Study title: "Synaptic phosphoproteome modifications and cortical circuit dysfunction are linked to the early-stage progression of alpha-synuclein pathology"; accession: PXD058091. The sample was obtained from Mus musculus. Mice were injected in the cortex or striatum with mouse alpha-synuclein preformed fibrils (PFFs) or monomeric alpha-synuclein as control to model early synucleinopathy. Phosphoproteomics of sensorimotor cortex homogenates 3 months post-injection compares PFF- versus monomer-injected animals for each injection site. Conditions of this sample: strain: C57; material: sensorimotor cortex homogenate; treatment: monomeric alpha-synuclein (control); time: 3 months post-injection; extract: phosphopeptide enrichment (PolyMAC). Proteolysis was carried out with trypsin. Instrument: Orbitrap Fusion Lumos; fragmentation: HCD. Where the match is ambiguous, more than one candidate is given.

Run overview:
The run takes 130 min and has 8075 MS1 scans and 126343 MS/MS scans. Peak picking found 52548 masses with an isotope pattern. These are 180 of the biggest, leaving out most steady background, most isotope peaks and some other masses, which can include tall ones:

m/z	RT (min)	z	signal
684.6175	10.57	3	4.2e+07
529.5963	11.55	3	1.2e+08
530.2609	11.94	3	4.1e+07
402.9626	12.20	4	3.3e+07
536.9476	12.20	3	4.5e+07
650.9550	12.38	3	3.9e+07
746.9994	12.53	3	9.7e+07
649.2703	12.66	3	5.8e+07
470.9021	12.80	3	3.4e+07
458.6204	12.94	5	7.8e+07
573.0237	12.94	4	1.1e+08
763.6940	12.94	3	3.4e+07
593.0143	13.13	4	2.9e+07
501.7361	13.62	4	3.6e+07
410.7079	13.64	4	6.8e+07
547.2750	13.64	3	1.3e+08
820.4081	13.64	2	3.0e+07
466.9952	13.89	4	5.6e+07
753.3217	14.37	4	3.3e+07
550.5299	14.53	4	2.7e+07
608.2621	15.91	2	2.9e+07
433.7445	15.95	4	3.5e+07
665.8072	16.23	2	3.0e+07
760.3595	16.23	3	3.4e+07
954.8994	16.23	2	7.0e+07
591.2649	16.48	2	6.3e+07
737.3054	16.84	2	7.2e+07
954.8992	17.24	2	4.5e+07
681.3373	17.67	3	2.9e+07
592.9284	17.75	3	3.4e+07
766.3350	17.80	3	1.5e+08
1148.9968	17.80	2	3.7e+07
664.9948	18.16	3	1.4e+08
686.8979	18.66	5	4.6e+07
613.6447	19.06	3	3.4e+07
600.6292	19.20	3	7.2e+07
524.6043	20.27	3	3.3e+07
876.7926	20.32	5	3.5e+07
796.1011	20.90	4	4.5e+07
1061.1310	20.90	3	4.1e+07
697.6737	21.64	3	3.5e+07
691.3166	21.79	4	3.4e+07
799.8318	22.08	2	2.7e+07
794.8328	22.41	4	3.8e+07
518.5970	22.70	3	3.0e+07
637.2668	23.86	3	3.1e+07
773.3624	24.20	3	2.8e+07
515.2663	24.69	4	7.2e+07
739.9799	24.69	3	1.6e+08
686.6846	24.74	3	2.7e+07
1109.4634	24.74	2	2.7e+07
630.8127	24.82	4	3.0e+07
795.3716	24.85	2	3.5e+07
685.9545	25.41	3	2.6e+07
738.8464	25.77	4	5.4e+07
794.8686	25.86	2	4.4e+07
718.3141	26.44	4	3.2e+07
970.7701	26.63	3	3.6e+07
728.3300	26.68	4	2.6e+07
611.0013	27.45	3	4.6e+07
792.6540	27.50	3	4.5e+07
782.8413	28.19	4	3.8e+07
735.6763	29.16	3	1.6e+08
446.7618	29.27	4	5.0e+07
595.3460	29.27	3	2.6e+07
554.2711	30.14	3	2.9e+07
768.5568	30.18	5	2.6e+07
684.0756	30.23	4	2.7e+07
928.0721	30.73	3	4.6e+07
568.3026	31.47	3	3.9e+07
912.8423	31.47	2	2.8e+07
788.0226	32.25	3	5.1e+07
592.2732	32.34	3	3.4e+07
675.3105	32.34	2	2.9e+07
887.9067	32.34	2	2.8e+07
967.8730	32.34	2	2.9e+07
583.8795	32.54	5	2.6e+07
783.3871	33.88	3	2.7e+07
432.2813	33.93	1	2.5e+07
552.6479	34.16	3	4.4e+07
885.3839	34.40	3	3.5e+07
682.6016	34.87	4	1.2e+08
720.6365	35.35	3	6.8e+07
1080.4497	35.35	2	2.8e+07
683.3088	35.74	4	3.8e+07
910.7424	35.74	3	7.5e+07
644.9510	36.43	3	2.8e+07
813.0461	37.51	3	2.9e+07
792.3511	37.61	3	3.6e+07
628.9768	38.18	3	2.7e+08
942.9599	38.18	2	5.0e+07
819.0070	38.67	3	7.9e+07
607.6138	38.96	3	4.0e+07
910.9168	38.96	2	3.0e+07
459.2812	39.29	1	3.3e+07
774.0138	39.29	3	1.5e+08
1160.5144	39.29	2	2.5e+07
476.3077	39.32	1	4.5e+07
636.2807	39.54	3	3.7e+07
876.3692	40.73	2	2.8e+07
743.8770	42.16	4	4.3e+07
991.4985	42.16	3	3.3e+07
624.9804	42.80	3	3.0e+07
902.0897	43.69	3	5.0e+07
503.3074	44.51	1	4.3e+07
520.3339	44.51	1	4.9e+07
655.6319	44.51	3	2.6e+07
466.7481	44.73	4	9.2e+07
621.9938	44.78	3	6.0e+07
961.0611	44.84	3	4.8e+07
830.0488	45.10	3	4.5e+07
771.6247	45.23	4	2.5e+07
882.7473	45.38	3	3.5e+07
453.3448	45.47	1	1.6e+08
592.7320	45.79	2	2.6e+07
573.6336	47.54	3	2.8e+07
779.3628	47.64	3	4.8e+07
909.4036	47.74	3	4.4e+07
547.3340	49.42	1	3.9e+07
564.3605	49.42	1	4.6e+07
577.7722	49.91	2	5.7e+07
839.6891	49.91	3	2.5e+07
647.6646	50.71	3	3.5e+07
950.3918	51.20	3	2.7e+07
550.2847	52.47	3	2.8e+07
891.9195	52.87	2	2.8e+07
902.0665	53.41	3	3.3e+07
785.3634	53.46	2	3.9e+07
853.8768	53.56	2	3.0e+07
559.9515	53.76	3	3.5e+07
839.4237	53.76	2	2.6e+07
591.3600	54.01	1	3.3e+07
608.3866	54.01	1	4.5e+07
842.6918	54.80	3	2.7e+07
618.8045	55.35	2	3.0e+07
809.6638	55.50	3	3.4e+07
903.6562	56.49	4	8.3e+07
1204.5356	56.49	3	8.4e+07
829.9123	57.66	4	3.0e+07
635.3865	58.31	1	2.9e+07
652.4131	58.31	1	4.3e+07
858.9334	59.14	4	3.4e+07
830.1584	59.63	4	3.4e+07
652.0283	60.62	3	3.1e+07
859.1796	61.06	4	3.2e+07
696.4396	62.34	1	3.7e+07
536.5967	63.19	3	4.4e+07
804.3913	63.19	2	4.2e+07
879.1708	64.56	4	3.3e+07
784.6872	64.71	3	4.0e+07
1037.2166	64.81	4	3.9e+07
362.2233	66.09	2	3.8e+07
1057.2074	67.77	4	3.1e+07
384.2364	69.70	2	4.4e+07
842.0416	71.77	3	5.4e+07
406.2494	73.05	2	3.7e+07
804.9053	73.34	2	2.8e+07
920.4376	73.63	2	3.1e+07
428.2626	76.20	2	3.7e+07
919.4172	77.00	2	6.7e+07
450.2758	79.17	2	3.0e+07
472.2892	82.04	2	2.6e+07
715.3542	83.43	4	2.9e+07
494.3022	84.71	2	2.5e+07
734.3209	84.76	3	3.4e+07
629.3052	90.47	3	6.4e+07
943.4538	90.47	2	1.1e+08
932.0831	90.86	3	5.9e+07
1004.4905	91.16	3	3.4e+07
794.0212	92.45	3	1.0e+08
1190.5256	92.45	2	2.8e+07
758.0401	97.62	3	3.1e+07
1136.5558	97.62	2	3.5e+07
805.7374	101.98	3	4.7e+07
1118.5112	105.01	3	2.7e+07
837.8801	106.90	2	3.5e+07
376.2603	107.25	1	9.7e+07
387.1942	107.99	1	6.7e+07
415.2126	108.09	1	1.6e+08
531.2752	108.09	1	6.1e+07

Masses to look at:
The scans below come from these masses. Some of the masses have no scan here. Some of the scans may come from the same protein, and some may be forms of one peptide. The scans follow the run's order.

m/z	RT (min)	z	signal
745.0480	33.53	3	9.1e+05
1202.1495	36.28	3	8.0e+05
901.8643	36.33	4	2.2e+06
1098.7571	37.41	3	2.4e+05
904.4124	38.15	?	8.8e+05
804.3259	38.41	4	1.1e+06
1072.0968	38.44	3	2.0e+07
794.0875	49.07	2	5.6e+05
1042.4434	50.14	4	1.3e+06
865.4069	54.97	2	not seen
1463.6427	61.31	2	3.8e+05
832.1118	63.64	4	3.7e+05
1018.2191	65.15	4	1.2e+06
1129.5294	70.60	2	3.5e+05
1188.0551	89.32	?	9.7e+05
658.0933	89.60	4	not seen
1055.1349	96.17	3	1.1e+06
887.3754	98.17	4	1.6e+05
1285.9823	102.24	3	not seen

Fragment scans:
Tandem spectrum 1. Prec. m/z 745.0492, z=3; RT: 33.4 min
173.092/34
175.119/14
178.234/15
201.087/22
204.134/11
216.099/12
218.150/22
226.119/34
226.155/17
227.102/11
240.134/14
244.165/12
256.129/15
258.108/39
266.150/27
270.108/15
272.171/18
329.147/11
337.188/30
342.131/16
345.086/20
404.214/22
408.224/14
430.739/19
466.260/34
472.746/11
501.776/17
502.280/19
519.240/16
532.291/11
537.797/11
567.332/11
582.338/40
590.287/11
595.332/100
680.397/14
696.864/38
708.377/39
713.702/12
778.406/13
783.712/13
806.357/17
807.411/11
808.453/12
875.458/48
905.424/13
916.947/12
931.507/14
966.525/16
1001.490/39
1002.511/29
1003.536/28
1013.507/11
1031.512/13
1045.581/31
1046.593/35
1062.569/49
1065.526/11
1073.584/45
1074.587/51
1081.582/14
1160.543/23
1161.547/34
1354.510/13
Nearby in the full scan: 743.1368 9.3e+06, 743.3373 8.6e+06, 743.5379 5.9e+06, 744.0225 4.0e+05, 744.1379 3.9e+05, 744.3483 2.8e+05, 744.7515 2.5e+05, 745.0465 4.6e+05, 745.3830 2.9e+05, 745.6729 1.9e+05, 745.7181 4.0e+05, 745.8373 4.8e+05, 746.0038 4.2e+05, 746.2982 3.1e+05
Annotated peaks:
175.119 → y1
272.171 → y2
582.338 → y6
806.357 → y8
905.424 → y9
1160.543 → y12
595.332 → b6
430.739 → b9++
931.507 → b10
466.260 → b10++
501.776 → b11++
1073.584 → b12
708.377 → y8-H3PO4
1062.569 → y12-H3PO4
567.332 → a6
240.134 → int APA
256.129 → int APS
266.150 → int PPA
337.188 → int PPAA
408.224 → int PPAAA
502.280 → b11++ isotope
1074.587 → b12 isotope
ID: RAPAAQPPAAAAPSAVGS[+79.9663]PAAAPR
Assignment confidence: good
From: Coiled-coil-helix-coiled-coil-helix domain-containing protein 2 (Chchd2, Q9D1L0)

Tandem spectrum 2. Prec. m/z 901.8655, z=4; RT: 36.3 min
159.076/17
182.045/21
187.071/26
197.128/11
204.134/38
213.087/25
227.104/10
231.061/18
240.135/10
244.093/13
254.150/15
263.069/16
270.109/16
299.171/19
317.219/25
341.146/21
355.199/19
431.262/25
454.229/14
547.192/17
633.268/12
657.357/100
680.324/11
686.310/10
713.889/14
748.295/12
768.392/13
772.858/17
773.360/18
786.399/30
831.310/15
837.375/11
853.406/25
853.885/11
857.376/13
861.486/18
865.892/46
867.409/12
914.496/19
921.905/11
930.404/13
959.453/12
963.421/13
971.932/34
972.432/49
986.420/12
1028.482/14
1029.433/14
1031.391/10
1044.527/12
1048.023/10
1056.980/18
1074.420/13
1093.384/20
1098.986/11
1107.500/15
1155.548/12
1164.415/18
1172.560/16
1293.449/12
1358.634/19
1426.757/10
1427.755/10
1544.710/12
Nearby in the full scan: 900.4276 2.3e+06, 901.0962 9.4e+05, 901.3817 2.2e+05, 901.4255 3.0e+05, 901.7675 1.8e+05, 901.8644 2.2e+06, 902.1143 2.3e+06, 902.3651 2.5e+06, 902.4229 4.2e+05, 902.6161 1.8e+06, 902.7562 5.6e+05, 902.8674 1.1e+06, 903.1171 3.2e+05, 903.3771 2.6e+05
Annotated peaks:
204.134 → y2
317.219 → y3
431.262 → y4
657.357 → y6
786.399 → y7
914.496 → y8
1358.634 → y12
1544.710 → y14
772.858 → y14++
837.375 → y15++
865.892 → y16++
930.404 → y17++
263.069 → b2
633.268 → b6
748.295 → b7
1093.384 → b10
547.192 → b10++
1164.415 → b11
1293.449 → b12
768.392 → y7-H2O
1155.548 → y10-NH3
857.376 → y16-NH3++
921.905 → y17-NH3++
971.932 → y18-H3PO4++
1028.482 → y19-H3PO4++
1056.980 → y20-H3PO4++
1107.500 → y21-H3PO4++
159.076 → int TG
187.071 → int DA
227.104 → int EP
231.061 → int DD
244.093 → int QD
341.146 → int PEN
355.199 → int KEP
454.229 → int PENL
773.360 → y14++ isotope
972.432 → y18-H3PO4++ isotope
ID: DM[+15.9949]KGGQDDDDAETGLT[+79.9663]EGEGEGEEEKEPENLGK
Assignment confidence: firm
From: Synaptotagmin-2 (Syt2, P46097)

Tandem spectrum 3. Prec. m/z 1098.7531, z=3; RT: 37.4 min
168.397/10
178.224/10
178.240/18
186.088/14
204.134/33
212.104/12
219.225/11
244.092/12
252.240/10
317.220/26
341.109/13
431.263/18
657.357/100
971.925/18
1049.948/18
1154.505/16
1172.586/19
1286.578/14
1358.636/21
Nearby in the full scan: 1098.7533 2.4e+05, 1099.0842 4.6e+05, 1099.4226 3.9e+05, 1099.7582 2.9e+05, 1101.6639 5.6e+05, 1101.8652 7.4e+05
Relative to scan 2, the neutral mass is about 310.20 Da lighter. The peaks in common include that scan's y2, y3, y4, y6 and y12.
Annotated peaks:
204.134 → y2
317.220 → y3
431.263 → y4
657.357 → y6
1172.586 → y10
1358.636 → y12
971.925 → y18-H3PO4++
341.109 → b4-NH3
186.088 → int GQ
244.092 → int QD
ID: GGQDDDDAET[+79.9663]GLT[+79.9663]EGEGEGEEEKEPENLGK
Assignment confidence: tentative
From: Synaptotagmin-2 (Syt2, P46097), if the peptide is right

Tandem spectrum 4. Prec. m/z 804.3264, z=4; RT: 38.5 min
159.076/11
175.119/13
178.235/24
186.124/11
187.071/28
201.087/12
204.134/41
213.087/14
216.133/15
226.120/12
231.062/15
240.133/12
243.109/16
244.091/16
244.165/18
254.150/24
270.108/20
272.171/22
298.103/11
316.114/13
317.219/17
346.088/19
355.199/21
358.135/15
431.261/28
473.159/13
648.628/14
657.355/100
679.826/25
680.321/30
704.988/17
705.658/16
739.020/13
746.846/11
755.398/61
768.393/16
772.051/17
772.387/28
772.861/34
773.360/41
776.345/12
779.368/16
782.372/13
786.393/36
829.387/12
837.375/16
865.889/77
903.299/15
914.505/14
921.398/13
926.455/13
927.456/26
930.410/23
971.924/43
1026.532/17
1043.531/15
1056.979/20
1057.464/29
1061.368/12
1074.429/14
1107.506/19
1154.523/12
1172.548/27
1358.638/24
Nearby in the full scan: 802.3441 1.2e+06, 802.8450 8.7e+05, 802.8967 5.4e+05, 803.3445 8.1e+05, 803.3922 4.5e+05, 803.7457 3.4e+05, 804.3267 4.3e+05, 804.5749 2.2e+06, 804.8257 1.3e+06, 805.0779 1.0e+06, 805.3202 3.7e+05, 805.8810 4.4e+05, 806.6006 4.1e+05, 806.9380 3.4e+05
Against scan 2, the neutral mass is about 390.16 Da lighter. The peaks in common include scan 2's y6, y7, y8, y12, y14++, y15++, y16++ and y17++. Moved by the same mass: scan 2's b6 to 243.109 (b3 here), b7 to 358.135 (b4 here), b12 to 903.299 (b9 here).
Annotated peaks:
204.134 → y2
317.219 → y3
431.261 → y4
216.133 → y4++
657.355 → y6
786.393 → y7
914.505 → y8
1043.531 → y9
1358.638 → y12
679.826 → y12++
772.861 → y14++
837.375 → y15++
865.889 → y16++
930.410 → y17++
243.109 → b3
358.135 → b4
473.159 → b5
903.299 → b9
1061.368 → b11
186.124 → y2-H2O
768.393 → y7-H2O
921.398 → y17-H2O++
971.924 → y18-H3PO4++
1056.979 → y20-H3PO4++
1107.506 → y21-H3PO4++
159.076 → int TG
187.071 → int DA
201.087 → int AE
231.062 → int DD
244.091 → int QD
298.103 → int DAE-H2O
316.114 → int DAE
346.088 → int DDD
355.199 → int KEP
773.360 → y14++ isotope
ID: GGQDDDDAETGLT[+79.9663]EGEGEGEEEKEPENLGK
Assignment confidence: good
From: Synaptotagmin-2 (Syt2, P46097)

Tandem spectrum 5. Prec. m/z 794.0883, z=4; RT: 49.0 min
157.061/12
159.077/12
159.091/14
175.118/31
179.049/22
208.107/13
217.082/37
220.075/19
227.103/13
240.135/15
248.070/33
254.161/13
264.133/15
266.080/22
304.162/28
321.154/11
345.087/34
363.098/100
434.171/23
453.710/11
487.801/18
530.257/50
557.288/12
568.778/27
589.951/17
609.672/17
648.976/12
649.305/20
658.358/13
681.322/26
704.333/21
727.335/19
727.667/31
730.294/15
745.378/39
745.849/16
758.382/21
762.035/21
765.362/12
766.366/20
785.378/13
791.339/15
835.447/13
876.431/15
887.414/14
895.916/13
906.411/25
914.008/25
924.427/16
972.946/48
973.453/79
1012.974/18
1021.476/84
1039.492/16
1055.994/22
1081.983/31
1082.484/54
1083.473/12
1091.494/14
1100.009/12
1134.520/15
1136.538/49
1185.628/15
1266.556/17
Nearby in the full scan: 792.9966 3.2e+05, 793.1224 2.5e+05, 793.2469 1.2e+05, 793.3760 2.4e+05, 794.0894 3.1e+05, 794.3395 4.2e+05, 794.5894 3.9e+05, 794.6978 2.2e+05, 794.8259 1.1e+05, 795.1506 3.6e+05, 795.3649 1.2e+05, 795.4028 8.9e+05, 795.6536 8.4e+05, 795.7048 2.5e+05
Annotated peaks:
175.118 → y1
304.162 → y2
530.257 → y4
658.358 → y5
745.378 → y6
876.431 → y7
1039.492 → y8
1136.538 → y9
568.778 → y9++
895.916 → y14++
924.427 → y15++
972.946 → y16++
648.976 → y16+++
1021.476 → y17++
681.322 → y17+++
248.070 → b2
363.098 → b3
791.339 → b7
887.414 → y14-NH3++
1012.974 → y17-NH3++
1055.994 → y18-H3PO4++
345.087 → b3-H2O
220.075 → a2
217.082 → int SE
227.103 → int EP
649.305 → y16+++ isotope
973.453 → y16++ isotope
ID: C[+57.0215]SDVSELSSS[+79.9663]PPGPYHQEPYMSKPEER
Assignment confidence: fair
Alternative assignments: C[+57.0215]SDVSELS[+79.9663]SSPPGPYHQEPYMSKPEER, speculative; C[+57.0215]SDVS[+79.9663]ELSSSPPGPYHQEPYMSKPEER, speculative; C[+57.0215]SDVSELSS[+79.9663]SPPGPYHQEPYMSKPEER, speculative
The fragments leave the site open.
From: 5'-AMP-activated protein kinase subunit beta-1 (Prkab1, Q9R078)

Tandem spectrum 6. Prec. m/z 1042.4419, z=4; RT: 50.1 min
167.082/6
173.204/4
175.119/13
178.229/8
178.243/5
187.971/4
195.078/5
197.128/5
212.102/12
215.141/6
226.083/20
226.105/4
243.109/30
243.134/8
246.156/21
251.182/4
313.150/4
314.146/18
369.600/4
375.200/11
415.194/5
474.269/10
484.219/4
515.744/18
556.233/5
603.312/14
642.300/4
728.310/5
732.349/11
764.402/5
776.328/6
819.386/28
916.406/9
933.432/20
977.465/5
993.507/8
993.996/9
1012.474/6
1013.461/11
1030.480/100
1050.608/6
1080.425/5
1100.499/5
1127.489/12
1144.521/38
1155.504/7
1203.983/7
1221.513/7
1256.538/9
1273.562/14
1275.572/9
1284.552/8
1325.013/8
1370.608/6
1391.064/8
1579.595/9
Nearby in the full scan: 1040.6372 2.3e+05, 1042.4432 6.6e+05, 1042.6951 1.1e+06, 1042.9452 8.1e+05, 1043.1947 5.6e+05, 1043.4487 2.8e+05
Annotated peaks:
175.119 → y1
246.156 → y2
375.200 → y3
474.269 → y4
603.312 → y5
732.349 → y6
819.386 → y7
933.432 → y8
1030.480 → y9
515.744 → y9++
1144.521 → y10
1273.562 → y11
243.109 → b2
314.146 → b3
415.194 → b4
1391.064 → b25++
916.406 → y8-NH3
1012.474 → y9-H2O
1013.461 → y9-NH3
1127.489 → y10-NH3
1256.538 → y11-NH3
226.083 → b2-NH3
484.219 → b5-H2O
556.233 → b6-NH3
197.128 → int TI-H2O
212.102 → int NP
215.141 → int TI
243.134 → int IE
ID: NQATSASSEKDNDDDQS[+79.9663]DKGTYTIELENPNSEEVEAR
Assignment confidence: speculative
Alternative assignments: NQATSASS[+79.9663]EKDNDDDQSDKGTYTIELENPNSEEVEAR, speculative; NQATSAS[+79.9663]SEKDNDDDQSDKGTYTIELENPNSEEVEAR, speculative; NQATSASSEKDNDDDQSDKGTYT[+79.9663]IELENPNSEEVEAR, speculative
The fragments leave the site open.
From: Centrosomal protein of 170 kDa (Cep170, Q6A065), if the peptide is right

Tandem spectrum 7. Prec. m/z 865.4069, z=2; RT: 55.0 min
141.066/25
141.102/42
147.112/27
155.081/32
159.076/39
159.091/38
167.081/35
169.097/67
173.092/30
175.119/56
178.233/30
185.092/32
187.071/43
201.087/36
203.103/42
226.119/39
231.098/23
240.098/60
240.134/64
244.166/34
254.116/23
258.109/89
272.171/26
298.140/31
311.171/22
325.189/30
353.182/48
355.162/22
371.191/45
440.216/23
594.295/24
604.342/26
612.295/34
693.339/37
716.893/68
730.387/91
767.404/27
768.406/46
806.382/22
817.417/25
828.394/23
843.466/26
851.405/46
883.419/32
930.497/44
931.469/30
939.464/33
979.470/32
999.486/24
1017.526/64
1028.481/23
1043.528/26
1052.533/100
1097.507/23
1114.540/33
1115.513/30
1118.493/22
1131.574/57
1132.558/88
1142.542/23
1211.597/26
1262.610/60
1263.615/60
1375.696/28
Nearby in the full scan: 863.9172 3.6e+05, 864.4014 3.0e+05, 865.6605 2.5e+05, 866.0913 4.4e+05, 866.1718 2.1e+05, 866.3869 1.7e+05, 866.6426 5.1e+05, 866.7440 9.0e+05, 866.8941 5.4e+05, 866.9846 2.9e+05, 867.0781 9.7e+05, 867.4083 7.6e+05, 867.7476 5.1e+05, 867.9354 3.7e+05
Annotated peaks:
147.112 → y1
730.387 → y7
817.417 → y8
1118.493 → y10
355.162 → b3
612.295 → b6
1097.507 → b10
594.295 → b6-H2O
159.091 → W immonium
ID: EPQGISWDSPLDGSNK
Assignment confidence: good
From: Protein kinase C theta type (Prkcq, Q02111)

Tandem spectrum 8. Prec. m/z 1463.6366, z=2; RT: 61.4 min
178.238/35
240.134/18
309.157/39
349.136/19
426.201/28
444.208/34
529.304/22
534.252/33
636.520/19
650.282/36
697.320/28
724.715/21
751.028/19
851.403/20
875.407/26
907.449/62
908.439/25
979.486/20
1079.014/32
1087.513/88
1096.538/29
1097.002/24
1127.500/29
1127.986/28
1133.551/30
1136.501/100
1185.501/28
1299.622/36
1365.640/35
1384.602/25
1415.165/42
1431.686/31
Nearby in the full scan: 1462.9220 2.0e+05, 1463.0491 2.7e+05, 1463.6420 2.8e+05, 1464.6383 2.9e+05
Annotated peaks:
534.252 → y5
697.320 → y6
907.449 → y8
1133.551 → y10
1185.501 → y20++
1384.602 → y24++
444.208 → b5
1299.622 → y12-H3PO4
1136.501 → y20-H3PO4++
426.201 → b5-H2O
1431.686 → b14-H3PO4
309.157 → int PPN
650.282 → int PPNPED
ID: TGDLGIPPNPEDRS[+79.9663]PS[+79.9663]PEPIYNSEGK
Assignment confidence: good
From: Splicing factor 1 (Sf1, Q64213)

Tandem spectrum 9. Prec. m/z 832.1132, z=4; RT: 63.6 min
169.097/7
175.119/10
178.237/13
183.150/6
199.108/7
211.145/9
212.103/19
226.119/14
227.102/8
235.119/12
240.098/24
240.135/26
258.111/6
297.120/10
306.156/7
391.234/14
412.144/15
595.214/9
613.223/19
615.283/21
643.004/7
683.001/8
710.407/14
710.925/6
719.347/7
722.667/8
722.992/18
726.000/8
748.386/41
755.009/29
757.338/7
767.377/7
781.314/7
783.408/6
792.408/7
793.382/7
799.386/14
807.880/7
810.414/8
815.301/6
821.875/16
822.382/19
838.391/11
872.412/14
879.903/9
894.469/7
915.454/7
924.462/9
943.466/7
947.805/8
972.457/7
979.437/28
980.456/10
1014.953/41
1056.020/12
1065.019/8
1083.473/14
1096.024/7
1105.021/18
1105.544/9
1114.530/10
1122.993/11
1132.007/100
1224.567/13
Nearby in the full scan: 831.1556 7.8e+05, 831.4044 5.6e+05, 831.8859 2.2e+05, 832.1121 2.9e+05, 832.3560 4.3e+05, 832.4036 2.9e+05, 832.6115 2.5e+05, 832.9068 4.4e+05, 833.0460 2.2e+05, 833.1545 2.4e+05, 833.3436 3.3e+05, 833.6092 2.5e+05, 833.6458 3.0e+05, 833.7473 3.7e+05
Annotated peaks:
175.119 → y1
1114.530 → y8
615.283 → y9++
821.875 → y13++
979.437 → y16++
1014.953 → y17++
1083.473 → y18++
722.667 → y18+++
1132.007 → y19++
755.009 → y19+++
872.412 → y23+++
1122.993 → y19-H2O++
240.098 → b2-H3PO4
297.120 → b3-H3PO4
412.144 → b4-H3PO4
613.223 → b6-H3PO4
781.314 → b8-H3PO4
169.097 → int PA
183.150 → int IP-CO
211.145 → int IP
212.103 → int NP
235.119 → int PH
240.135 → int PAA
306.156 → int PHA
822.382 → y13++ isotope
ID: [+42.0106]-S[+79.9663]QGDSNPAAIPHAAEDIQGDDRWMSQHNR
Assignment confidence: good
From: Platelet-activating factor acetylhydrolase IB subunit alpha2 (Pafah1b2, Q61206)

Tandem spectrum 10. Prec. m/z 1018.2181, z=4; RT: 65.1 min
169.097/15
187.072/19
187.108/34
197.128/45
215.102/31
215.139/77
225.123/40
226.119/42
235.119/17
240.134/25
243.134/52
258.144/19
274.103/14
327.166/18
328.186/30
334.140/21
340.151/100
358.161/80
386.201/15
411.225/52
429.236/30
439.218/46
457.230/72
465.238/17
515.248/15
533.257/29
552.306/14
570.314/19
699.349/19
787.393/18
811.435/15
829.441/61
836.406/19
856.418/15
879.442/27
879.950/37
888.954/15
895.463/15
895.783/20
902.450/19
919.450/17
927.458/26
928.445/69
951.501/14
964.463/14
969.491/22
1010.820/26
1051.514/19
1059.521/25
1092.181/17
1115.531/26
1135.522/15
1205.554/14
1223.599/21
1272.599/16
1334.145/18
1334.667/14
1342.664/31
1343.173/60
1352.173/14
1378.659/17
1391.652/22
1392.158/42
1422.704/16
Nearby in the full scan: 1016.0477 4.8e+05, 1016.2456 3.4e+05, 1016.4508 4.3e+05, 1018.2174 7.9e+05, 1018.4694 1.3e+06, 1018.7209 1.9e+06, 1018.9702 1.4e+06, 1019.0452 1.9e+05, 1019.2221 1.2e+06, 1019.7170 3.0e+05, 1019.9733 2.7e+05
Annotated peaks:
533.257 → y4
829.441 → y7
243.134 → b2
358.161 → b3
457.230 → b4
570.314 → b5
258.144 → y2-NH3
386.201 → y3-H2O
515.248 → y4-H2O
811.435 → y7-H2O
928.445 → y17-H3PO4++
1391.652 → y27-H3PO4++
225.123 → b2-H2O
340.151 → b3-H2O
439.218 → b4-H2O
552.306 → b5-H2O
215.139 → a2
429.236 → a4
169.097 → int AP
187.072 → int GE
187.108 → int DV-CO
215.102 → int DV
226.119 → int PQ
240.134 → int APA
274.103 → int GES
327.166 → int SAPA
328.186 → int IDV
334.140 → int EFG
1392.158 → y27-H3PO4++ isotope
ID: EIDVLEFGESAPAASKENSAAPS[+79.9663]PGRPQSAS[+79.9663]PAKEEQK
Assignment confidence: tentative
Alternative assignments: EIDVLEFGESAPAASKENSAAPSPGRPQS[+79.9663]AS[+79.9663]PAKEEQK, speculative
The fragments leave the site open.
From: Paralemmin-1 (Palm, Q9Z0P4), if the peptide is right

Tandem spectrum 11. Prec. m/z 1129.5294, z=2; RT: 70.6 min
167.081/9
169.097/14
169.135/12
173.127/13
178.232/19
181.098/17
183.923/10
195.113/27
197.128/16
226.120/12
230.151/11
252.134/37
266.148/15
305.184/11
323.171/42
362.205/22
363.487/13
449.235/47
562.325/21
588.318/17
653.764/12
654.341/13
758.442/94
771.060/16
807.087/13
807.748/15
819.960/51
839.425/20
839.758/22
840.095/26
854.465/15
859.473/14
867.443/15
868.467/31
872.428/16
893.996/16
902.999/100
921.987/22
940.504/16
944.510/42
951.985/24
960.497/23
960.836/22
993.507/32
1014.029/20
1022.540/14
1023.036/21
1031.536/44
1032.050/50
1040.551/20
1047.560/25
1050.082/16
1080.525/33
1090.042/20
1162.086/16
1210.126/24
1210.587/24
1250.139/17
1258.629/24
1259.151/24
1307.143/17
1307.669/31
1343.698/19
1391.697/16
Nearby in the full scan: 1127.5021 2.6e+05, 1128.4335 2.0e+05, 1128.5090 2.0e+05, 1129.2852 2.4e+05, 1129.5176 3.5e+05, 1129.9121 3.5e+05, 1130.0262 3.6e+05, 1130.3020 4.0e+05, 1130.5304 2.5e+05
Annotated peaks:
305.184 → y3
362.205 → y4
449.235 → y5
562.325 → y6
758.442 → y8
819.960 → y16++
951.985 → y18++
230.151 → y2-H2O
854.465 → y17-H3PO4++
902.999 → y18-H3PO4++
993.507 → y19-H2O++
1080.525 → p-H3PO4++
ID: S[+79.9663]STPS[+79.9663]PERQVASIPVLSGGTK
Assignment confidence: tentative
Alternative assignments: SST[+79.9663]PS[+79.9663]PERQVASIPVLSGGTK, speculative; S[+79.9663]STPSPERQVAS[+79.9663]IPVLSGGTK, speculative; SST[+79.9663]PSPERQVAS[+79.9663]IPVLSGGTK, speculative
The fragments leave the site open.
From: Intermembrane lipid transfer protein VPS13C (Vps13c, Q8BX70)

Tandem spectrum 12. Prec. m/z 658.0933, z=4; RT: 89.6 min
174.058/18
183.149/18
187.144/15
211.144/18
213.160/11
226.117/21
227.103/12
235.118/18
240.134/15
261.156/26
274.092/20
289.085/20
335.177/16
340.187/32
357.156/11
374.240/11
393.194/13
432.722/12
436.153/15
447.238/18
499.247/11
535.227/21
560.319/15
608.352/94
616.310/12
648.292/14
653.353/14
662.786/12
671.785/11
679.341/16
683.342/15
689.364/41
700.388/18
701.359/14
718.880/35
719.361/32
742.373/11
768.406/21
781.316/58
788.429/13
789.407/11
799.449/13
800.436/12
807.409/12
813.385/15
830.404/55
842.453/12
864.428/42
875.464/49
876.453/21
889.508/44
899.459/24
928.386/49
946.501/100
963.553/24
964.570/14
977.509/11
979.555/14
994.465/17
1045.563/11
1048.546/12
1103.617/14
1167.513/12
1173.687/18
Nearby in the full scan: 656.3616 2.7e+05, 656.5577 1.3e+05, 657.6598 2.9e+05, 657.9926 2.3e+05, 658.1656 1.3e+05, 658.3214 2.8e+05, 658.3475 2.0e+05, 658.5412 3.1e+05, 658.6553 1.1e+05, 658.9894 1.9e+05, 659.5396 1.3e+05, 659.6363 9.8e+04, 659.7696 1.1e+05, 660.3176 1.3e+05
Annotated peaks:
261.156 → y2
374.240 → y3
608.352 → y5
963.553 → y8
1173.687 → y10
876.453 → y15++
671.785 → b12++
1045.563 → y18-H2O++
616.310 → b6-H2O
662.786 → b12-H2O++
679.341 → b13-H3PO4++
ID: QGSFTIDKPSS[+79.9663]NIPIELIPHINK with an M+1 precursor
Assignment confidence: speculative
Alternative assignments: QGSFTIDKPS[+79.9663]SNIPIELIPHINK with an M+1 precursor, speculative; QGSFT[+79.9663]IDKPSSNIPIELIPHINK with an M+1 precursor, speculative; QGS[+79.9663]FTIDKPSSNIPIELIPHINK with an M+1 precursor, speculative
The fragments leave the site open.
From: Centrosomal protein of 170 kDa (Cep170, Q6A065), if the peptide is right

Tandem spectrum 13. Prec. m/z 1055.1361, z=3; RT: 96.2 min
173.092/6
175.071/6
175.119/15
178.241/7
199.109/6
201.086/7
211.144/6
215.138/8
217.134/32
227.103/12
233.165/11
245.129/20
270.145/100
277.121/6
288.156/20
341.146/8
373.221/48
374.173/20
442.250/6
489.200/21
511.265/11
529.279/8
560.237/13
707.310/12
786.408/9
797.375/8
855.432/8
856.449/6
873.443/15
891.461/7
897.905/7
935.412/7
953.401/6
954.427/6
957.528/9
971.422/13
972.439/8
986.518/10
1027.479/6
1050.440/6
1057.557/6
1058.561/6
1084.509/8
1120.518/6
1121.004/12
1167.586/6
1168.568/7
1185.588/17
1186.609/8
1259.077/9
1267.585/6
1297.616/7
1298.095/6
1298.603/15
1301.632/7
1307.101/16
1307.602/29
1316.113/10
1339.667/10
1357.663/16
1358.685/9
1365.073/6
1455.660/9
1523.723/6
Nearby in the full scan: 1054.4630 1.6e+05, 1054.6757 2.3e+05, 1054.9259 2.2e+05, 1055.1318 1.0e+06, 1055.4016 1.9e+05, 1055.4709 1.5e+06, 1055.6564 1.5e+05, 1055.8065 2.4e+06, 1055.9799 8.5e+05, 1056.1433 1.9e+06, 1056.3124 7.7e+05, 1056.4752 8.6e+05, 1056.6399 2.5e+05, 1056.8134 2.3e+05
Annotated peaks:
175.119 → y1
373.221 → y3
971.422 → y9
1084.509 → y10
1455.660 → y14
1121.004 → y21++
1365.073 → y25++
175.071 → b2
288.156 → b3
529.279 → y5-H3PO4
786.408 → y8-H3PO4
873.443 → y9-H3PO4
953.401 → y9-H2O
986.518 → y10-H3PO4
1057.557 → y11-H3PO4
1357.663 → y14-H3PO4
1267.585 → y24-H3PO4++
1316.113 → y25-H3PO4++
270.145 → b3-H2O
199.109 → int PT
217.134 → int FP-CO
245.129 → int FP
277.121 → int FE
374.173 → int PFE
489.200 → int PFED
560.237 → int PFEDA
707.310 → int PFEDAF
1058.561 → y11-H3PO4 isotope
ID: SSLFPFEDAFLDDSHGDQALSSGLSS[+79.9663]PTR
Assignment confidence: good
Alternative assignments: SSLFPFEDAFLDDSHGDQALSSGLS[+79.9663]SPTR, speculative
The fragments leave the site open.
From: Cytoplasmic polyadenylation element-binding protein 3 (Cpeb3, Q7TN99)

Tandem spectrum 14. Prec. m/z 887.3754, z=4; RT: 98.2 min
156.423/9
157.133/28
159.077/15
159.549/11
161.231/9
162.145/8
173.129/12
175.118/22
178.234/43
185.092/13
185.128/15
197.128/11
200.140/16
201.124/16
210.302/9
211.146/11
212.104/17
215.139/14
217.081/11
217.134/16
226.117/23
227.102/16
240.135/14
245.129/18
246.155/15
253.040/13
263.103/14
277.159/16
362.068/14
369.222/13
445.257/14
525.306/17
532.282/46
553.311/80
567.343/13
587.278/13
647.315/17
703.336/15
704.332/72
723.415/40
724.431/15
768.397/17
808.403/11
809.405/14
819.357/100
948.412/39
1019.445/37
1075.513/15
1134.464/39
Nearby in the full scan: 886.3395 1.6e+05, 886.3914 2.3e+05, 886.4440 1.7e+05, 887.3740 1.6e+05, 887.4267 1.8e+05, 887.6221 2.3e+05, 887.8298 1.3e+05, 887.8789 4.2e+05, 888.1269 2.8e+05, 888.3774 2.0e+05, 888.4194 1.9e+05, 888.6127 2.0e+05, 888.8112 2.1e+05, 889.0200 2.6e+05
Annotated peaks:
175.118 → y1
246.155 → y2
445.257 → y4
532.282 → y5
647.315 → y6
704.332 → y7
819.357 → y8
948.412 → y9
1019.445 → y10
1134.464 → y11
185.128 → b2
525.306 → b6-H3PO4
157.133 → a2
159.077 → int GT
217.081 → int ES
263.103 → int FD
ID: ALLGTS[+79.9663]LLLDGVES[+79.9663]ESDEEFFDAEDGDSQAAR
Assignment confidence: speculative
Alternative assignments: ALLGTS[+79.9663]LLLDGVESES[+79.9663]DEEFFDAEDGDSQAAR, speculative; ALLGT[+79.9663]SLLLDGVES[+79.9663]ESDEEFFDAEDGDSQAAR, speculative; ALLGT[+79.9663]SLLLDGVESES[+79.9663]DEEFFDAEDGDSQAAR, speculative
The fragments leave the site open.
From: Intermembrane lipid transfer protein VPS13C (Vps13c, Q8BX70), if the peptide is right

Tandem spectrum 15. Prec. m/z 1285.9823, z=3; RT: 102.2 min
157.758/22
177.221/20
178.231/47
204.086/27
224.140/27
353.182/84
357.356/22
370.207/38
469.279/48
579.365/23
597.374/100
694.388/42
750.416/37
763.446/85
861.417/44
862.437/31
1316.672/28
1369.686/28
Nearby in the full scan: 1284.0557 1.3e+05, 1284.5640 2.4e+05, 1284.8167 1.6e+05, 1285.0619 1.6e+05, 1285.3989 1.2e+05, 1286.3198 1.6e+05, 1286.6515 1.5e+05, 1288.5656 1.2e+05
Annotated peaks:
597.374 → y5
861.417 → y7
1316.672 → y24++
370.207 → b3
469.279 → b4
763.446 → y7-H3PO4
224.140 → b2-H2O
353.182 → b3-NH3
750.416 → b7-NH3
ID: QLQVINAMIDPDGTLEALNNMGFPNAILPS[+79.9663]PPKQK with an M+1 precursor
Assignment confidence: speculative
Alternative assignments: QLQVINAMIDPDGTLEALNN[+0.9840]MGFPNAILPS[+79.9663]PPKQK, speculative; QLQVINAMIDPDGTLEALN[+0.9840]NMGFPNAILPS[+79.9663]PPKQK, speculative; QLQVINAMIDPDGTLEALNNMGFPN[+0.9840]AILPS[+79.9663]PPKQK, speculative
The extra dalton could be deamidation or an isotope peak.
From: Centrosomal protein of 170 kDa (Cep170, Q6A065), if the peptide is right

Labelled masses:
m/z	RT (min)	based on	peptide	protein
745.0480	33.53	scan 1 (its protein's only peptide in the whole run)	RAPAAQPPAAAAPSAVGS[+79.9663]PAAAPR	Chchd2 (rests on one peptide)
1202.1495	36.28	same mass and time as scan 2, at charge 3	DM[+15.9949]KGGQDDDDAETGLT[+79.9663]EGEGEGEEEKEPENLGK	Syt2
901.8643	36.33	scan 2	DM[+15.9949]KGGQDDDDAETGLT[+79.9663]EGEGEGEEEKEPENLGK	Syt2
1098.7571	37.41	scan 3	GGQDDDDAET[+79.9663]GLT[+79.9663]EGEGEGEEEKEPENLGK (uncertain)	Syt2, if the peptide is right
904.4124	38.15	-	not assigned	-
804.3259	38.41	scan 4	GGQDDDDAETGLT[+79.9663]EGEGEGEEEKEPENLGK	Syt2
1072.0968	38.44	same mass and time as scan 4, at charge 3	GGQDDDDAETGLT[+79.9663]EGEGEGEEEKEPENLGK	Syt2
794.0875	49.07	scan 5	C[+57.0215]SDVSELSSS[+79.9663]PPGPYHQEPYMSKPEER (site uncertain)	Prkab1
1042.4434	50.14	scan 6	NQATSASSEKDNDDDQS[+79.9663]DKGTYTIELENPNSEEVEAR (only a guess)	Cep170, if the peptide is right
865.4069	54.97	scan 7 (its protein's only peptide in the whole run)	EPQGISWDSPLDGSNK	Prkcq (rests on one peptide)
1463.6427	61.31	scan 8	TGDLGIPPNPEDRS[+79.9663]PS[+79.9663]PEPIYNSEGK	Sf1
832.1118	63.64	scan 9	[+42.0106]-S[+79.9663]QGDSNPAAIPHAAEDIQGDDRWMSQHNR	Pafah1b2
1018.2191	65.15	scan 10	EIDVLEFGESAPAASKENSAAPS[+79.9663]PGRPQSAS[+79.9663]PAKEEQK (only a guess)	Palm, if the peptide is right
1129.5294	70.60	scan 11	S[+79.9663]STPS[+79.9663]PERQVASIPVLSGGTK (site uncertain)	Vps13c
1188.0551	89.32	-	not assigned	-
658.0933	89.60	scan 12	QGSFTIDKPSS[+79.9663]NIPIELIPHINK with an M+1 precursor (only a guess)	Cep170, if the peptide is right
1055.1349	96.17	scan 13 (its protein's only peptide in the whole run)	SSLFPFEDAFLDDSHGDQALSSGLSS[+79.9663]PTR (site uncertain)	Cpeb3 (rests on one peptide)
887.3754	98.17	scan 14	ALLGTS[+79.9663]LLLDGVES[+79.9663]ESDEEFFDAEDGDSQAAR (only a guess)	Vps13c, if the peptide is right
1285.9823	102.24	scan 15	QLQVINAMIDPDGTLEALNNMGFPNAILPS[+79.9663]PPKQK with an M+1 precursor (only a guess)	Cep170, if the peptide is right

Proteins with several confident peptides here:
- Scans 2 and 4: 2 peptides of Synaptotagmin-2 (Syt2, P46097). These scans cover residues 113-145 of its 422 residues. Scan 3 may belong here too.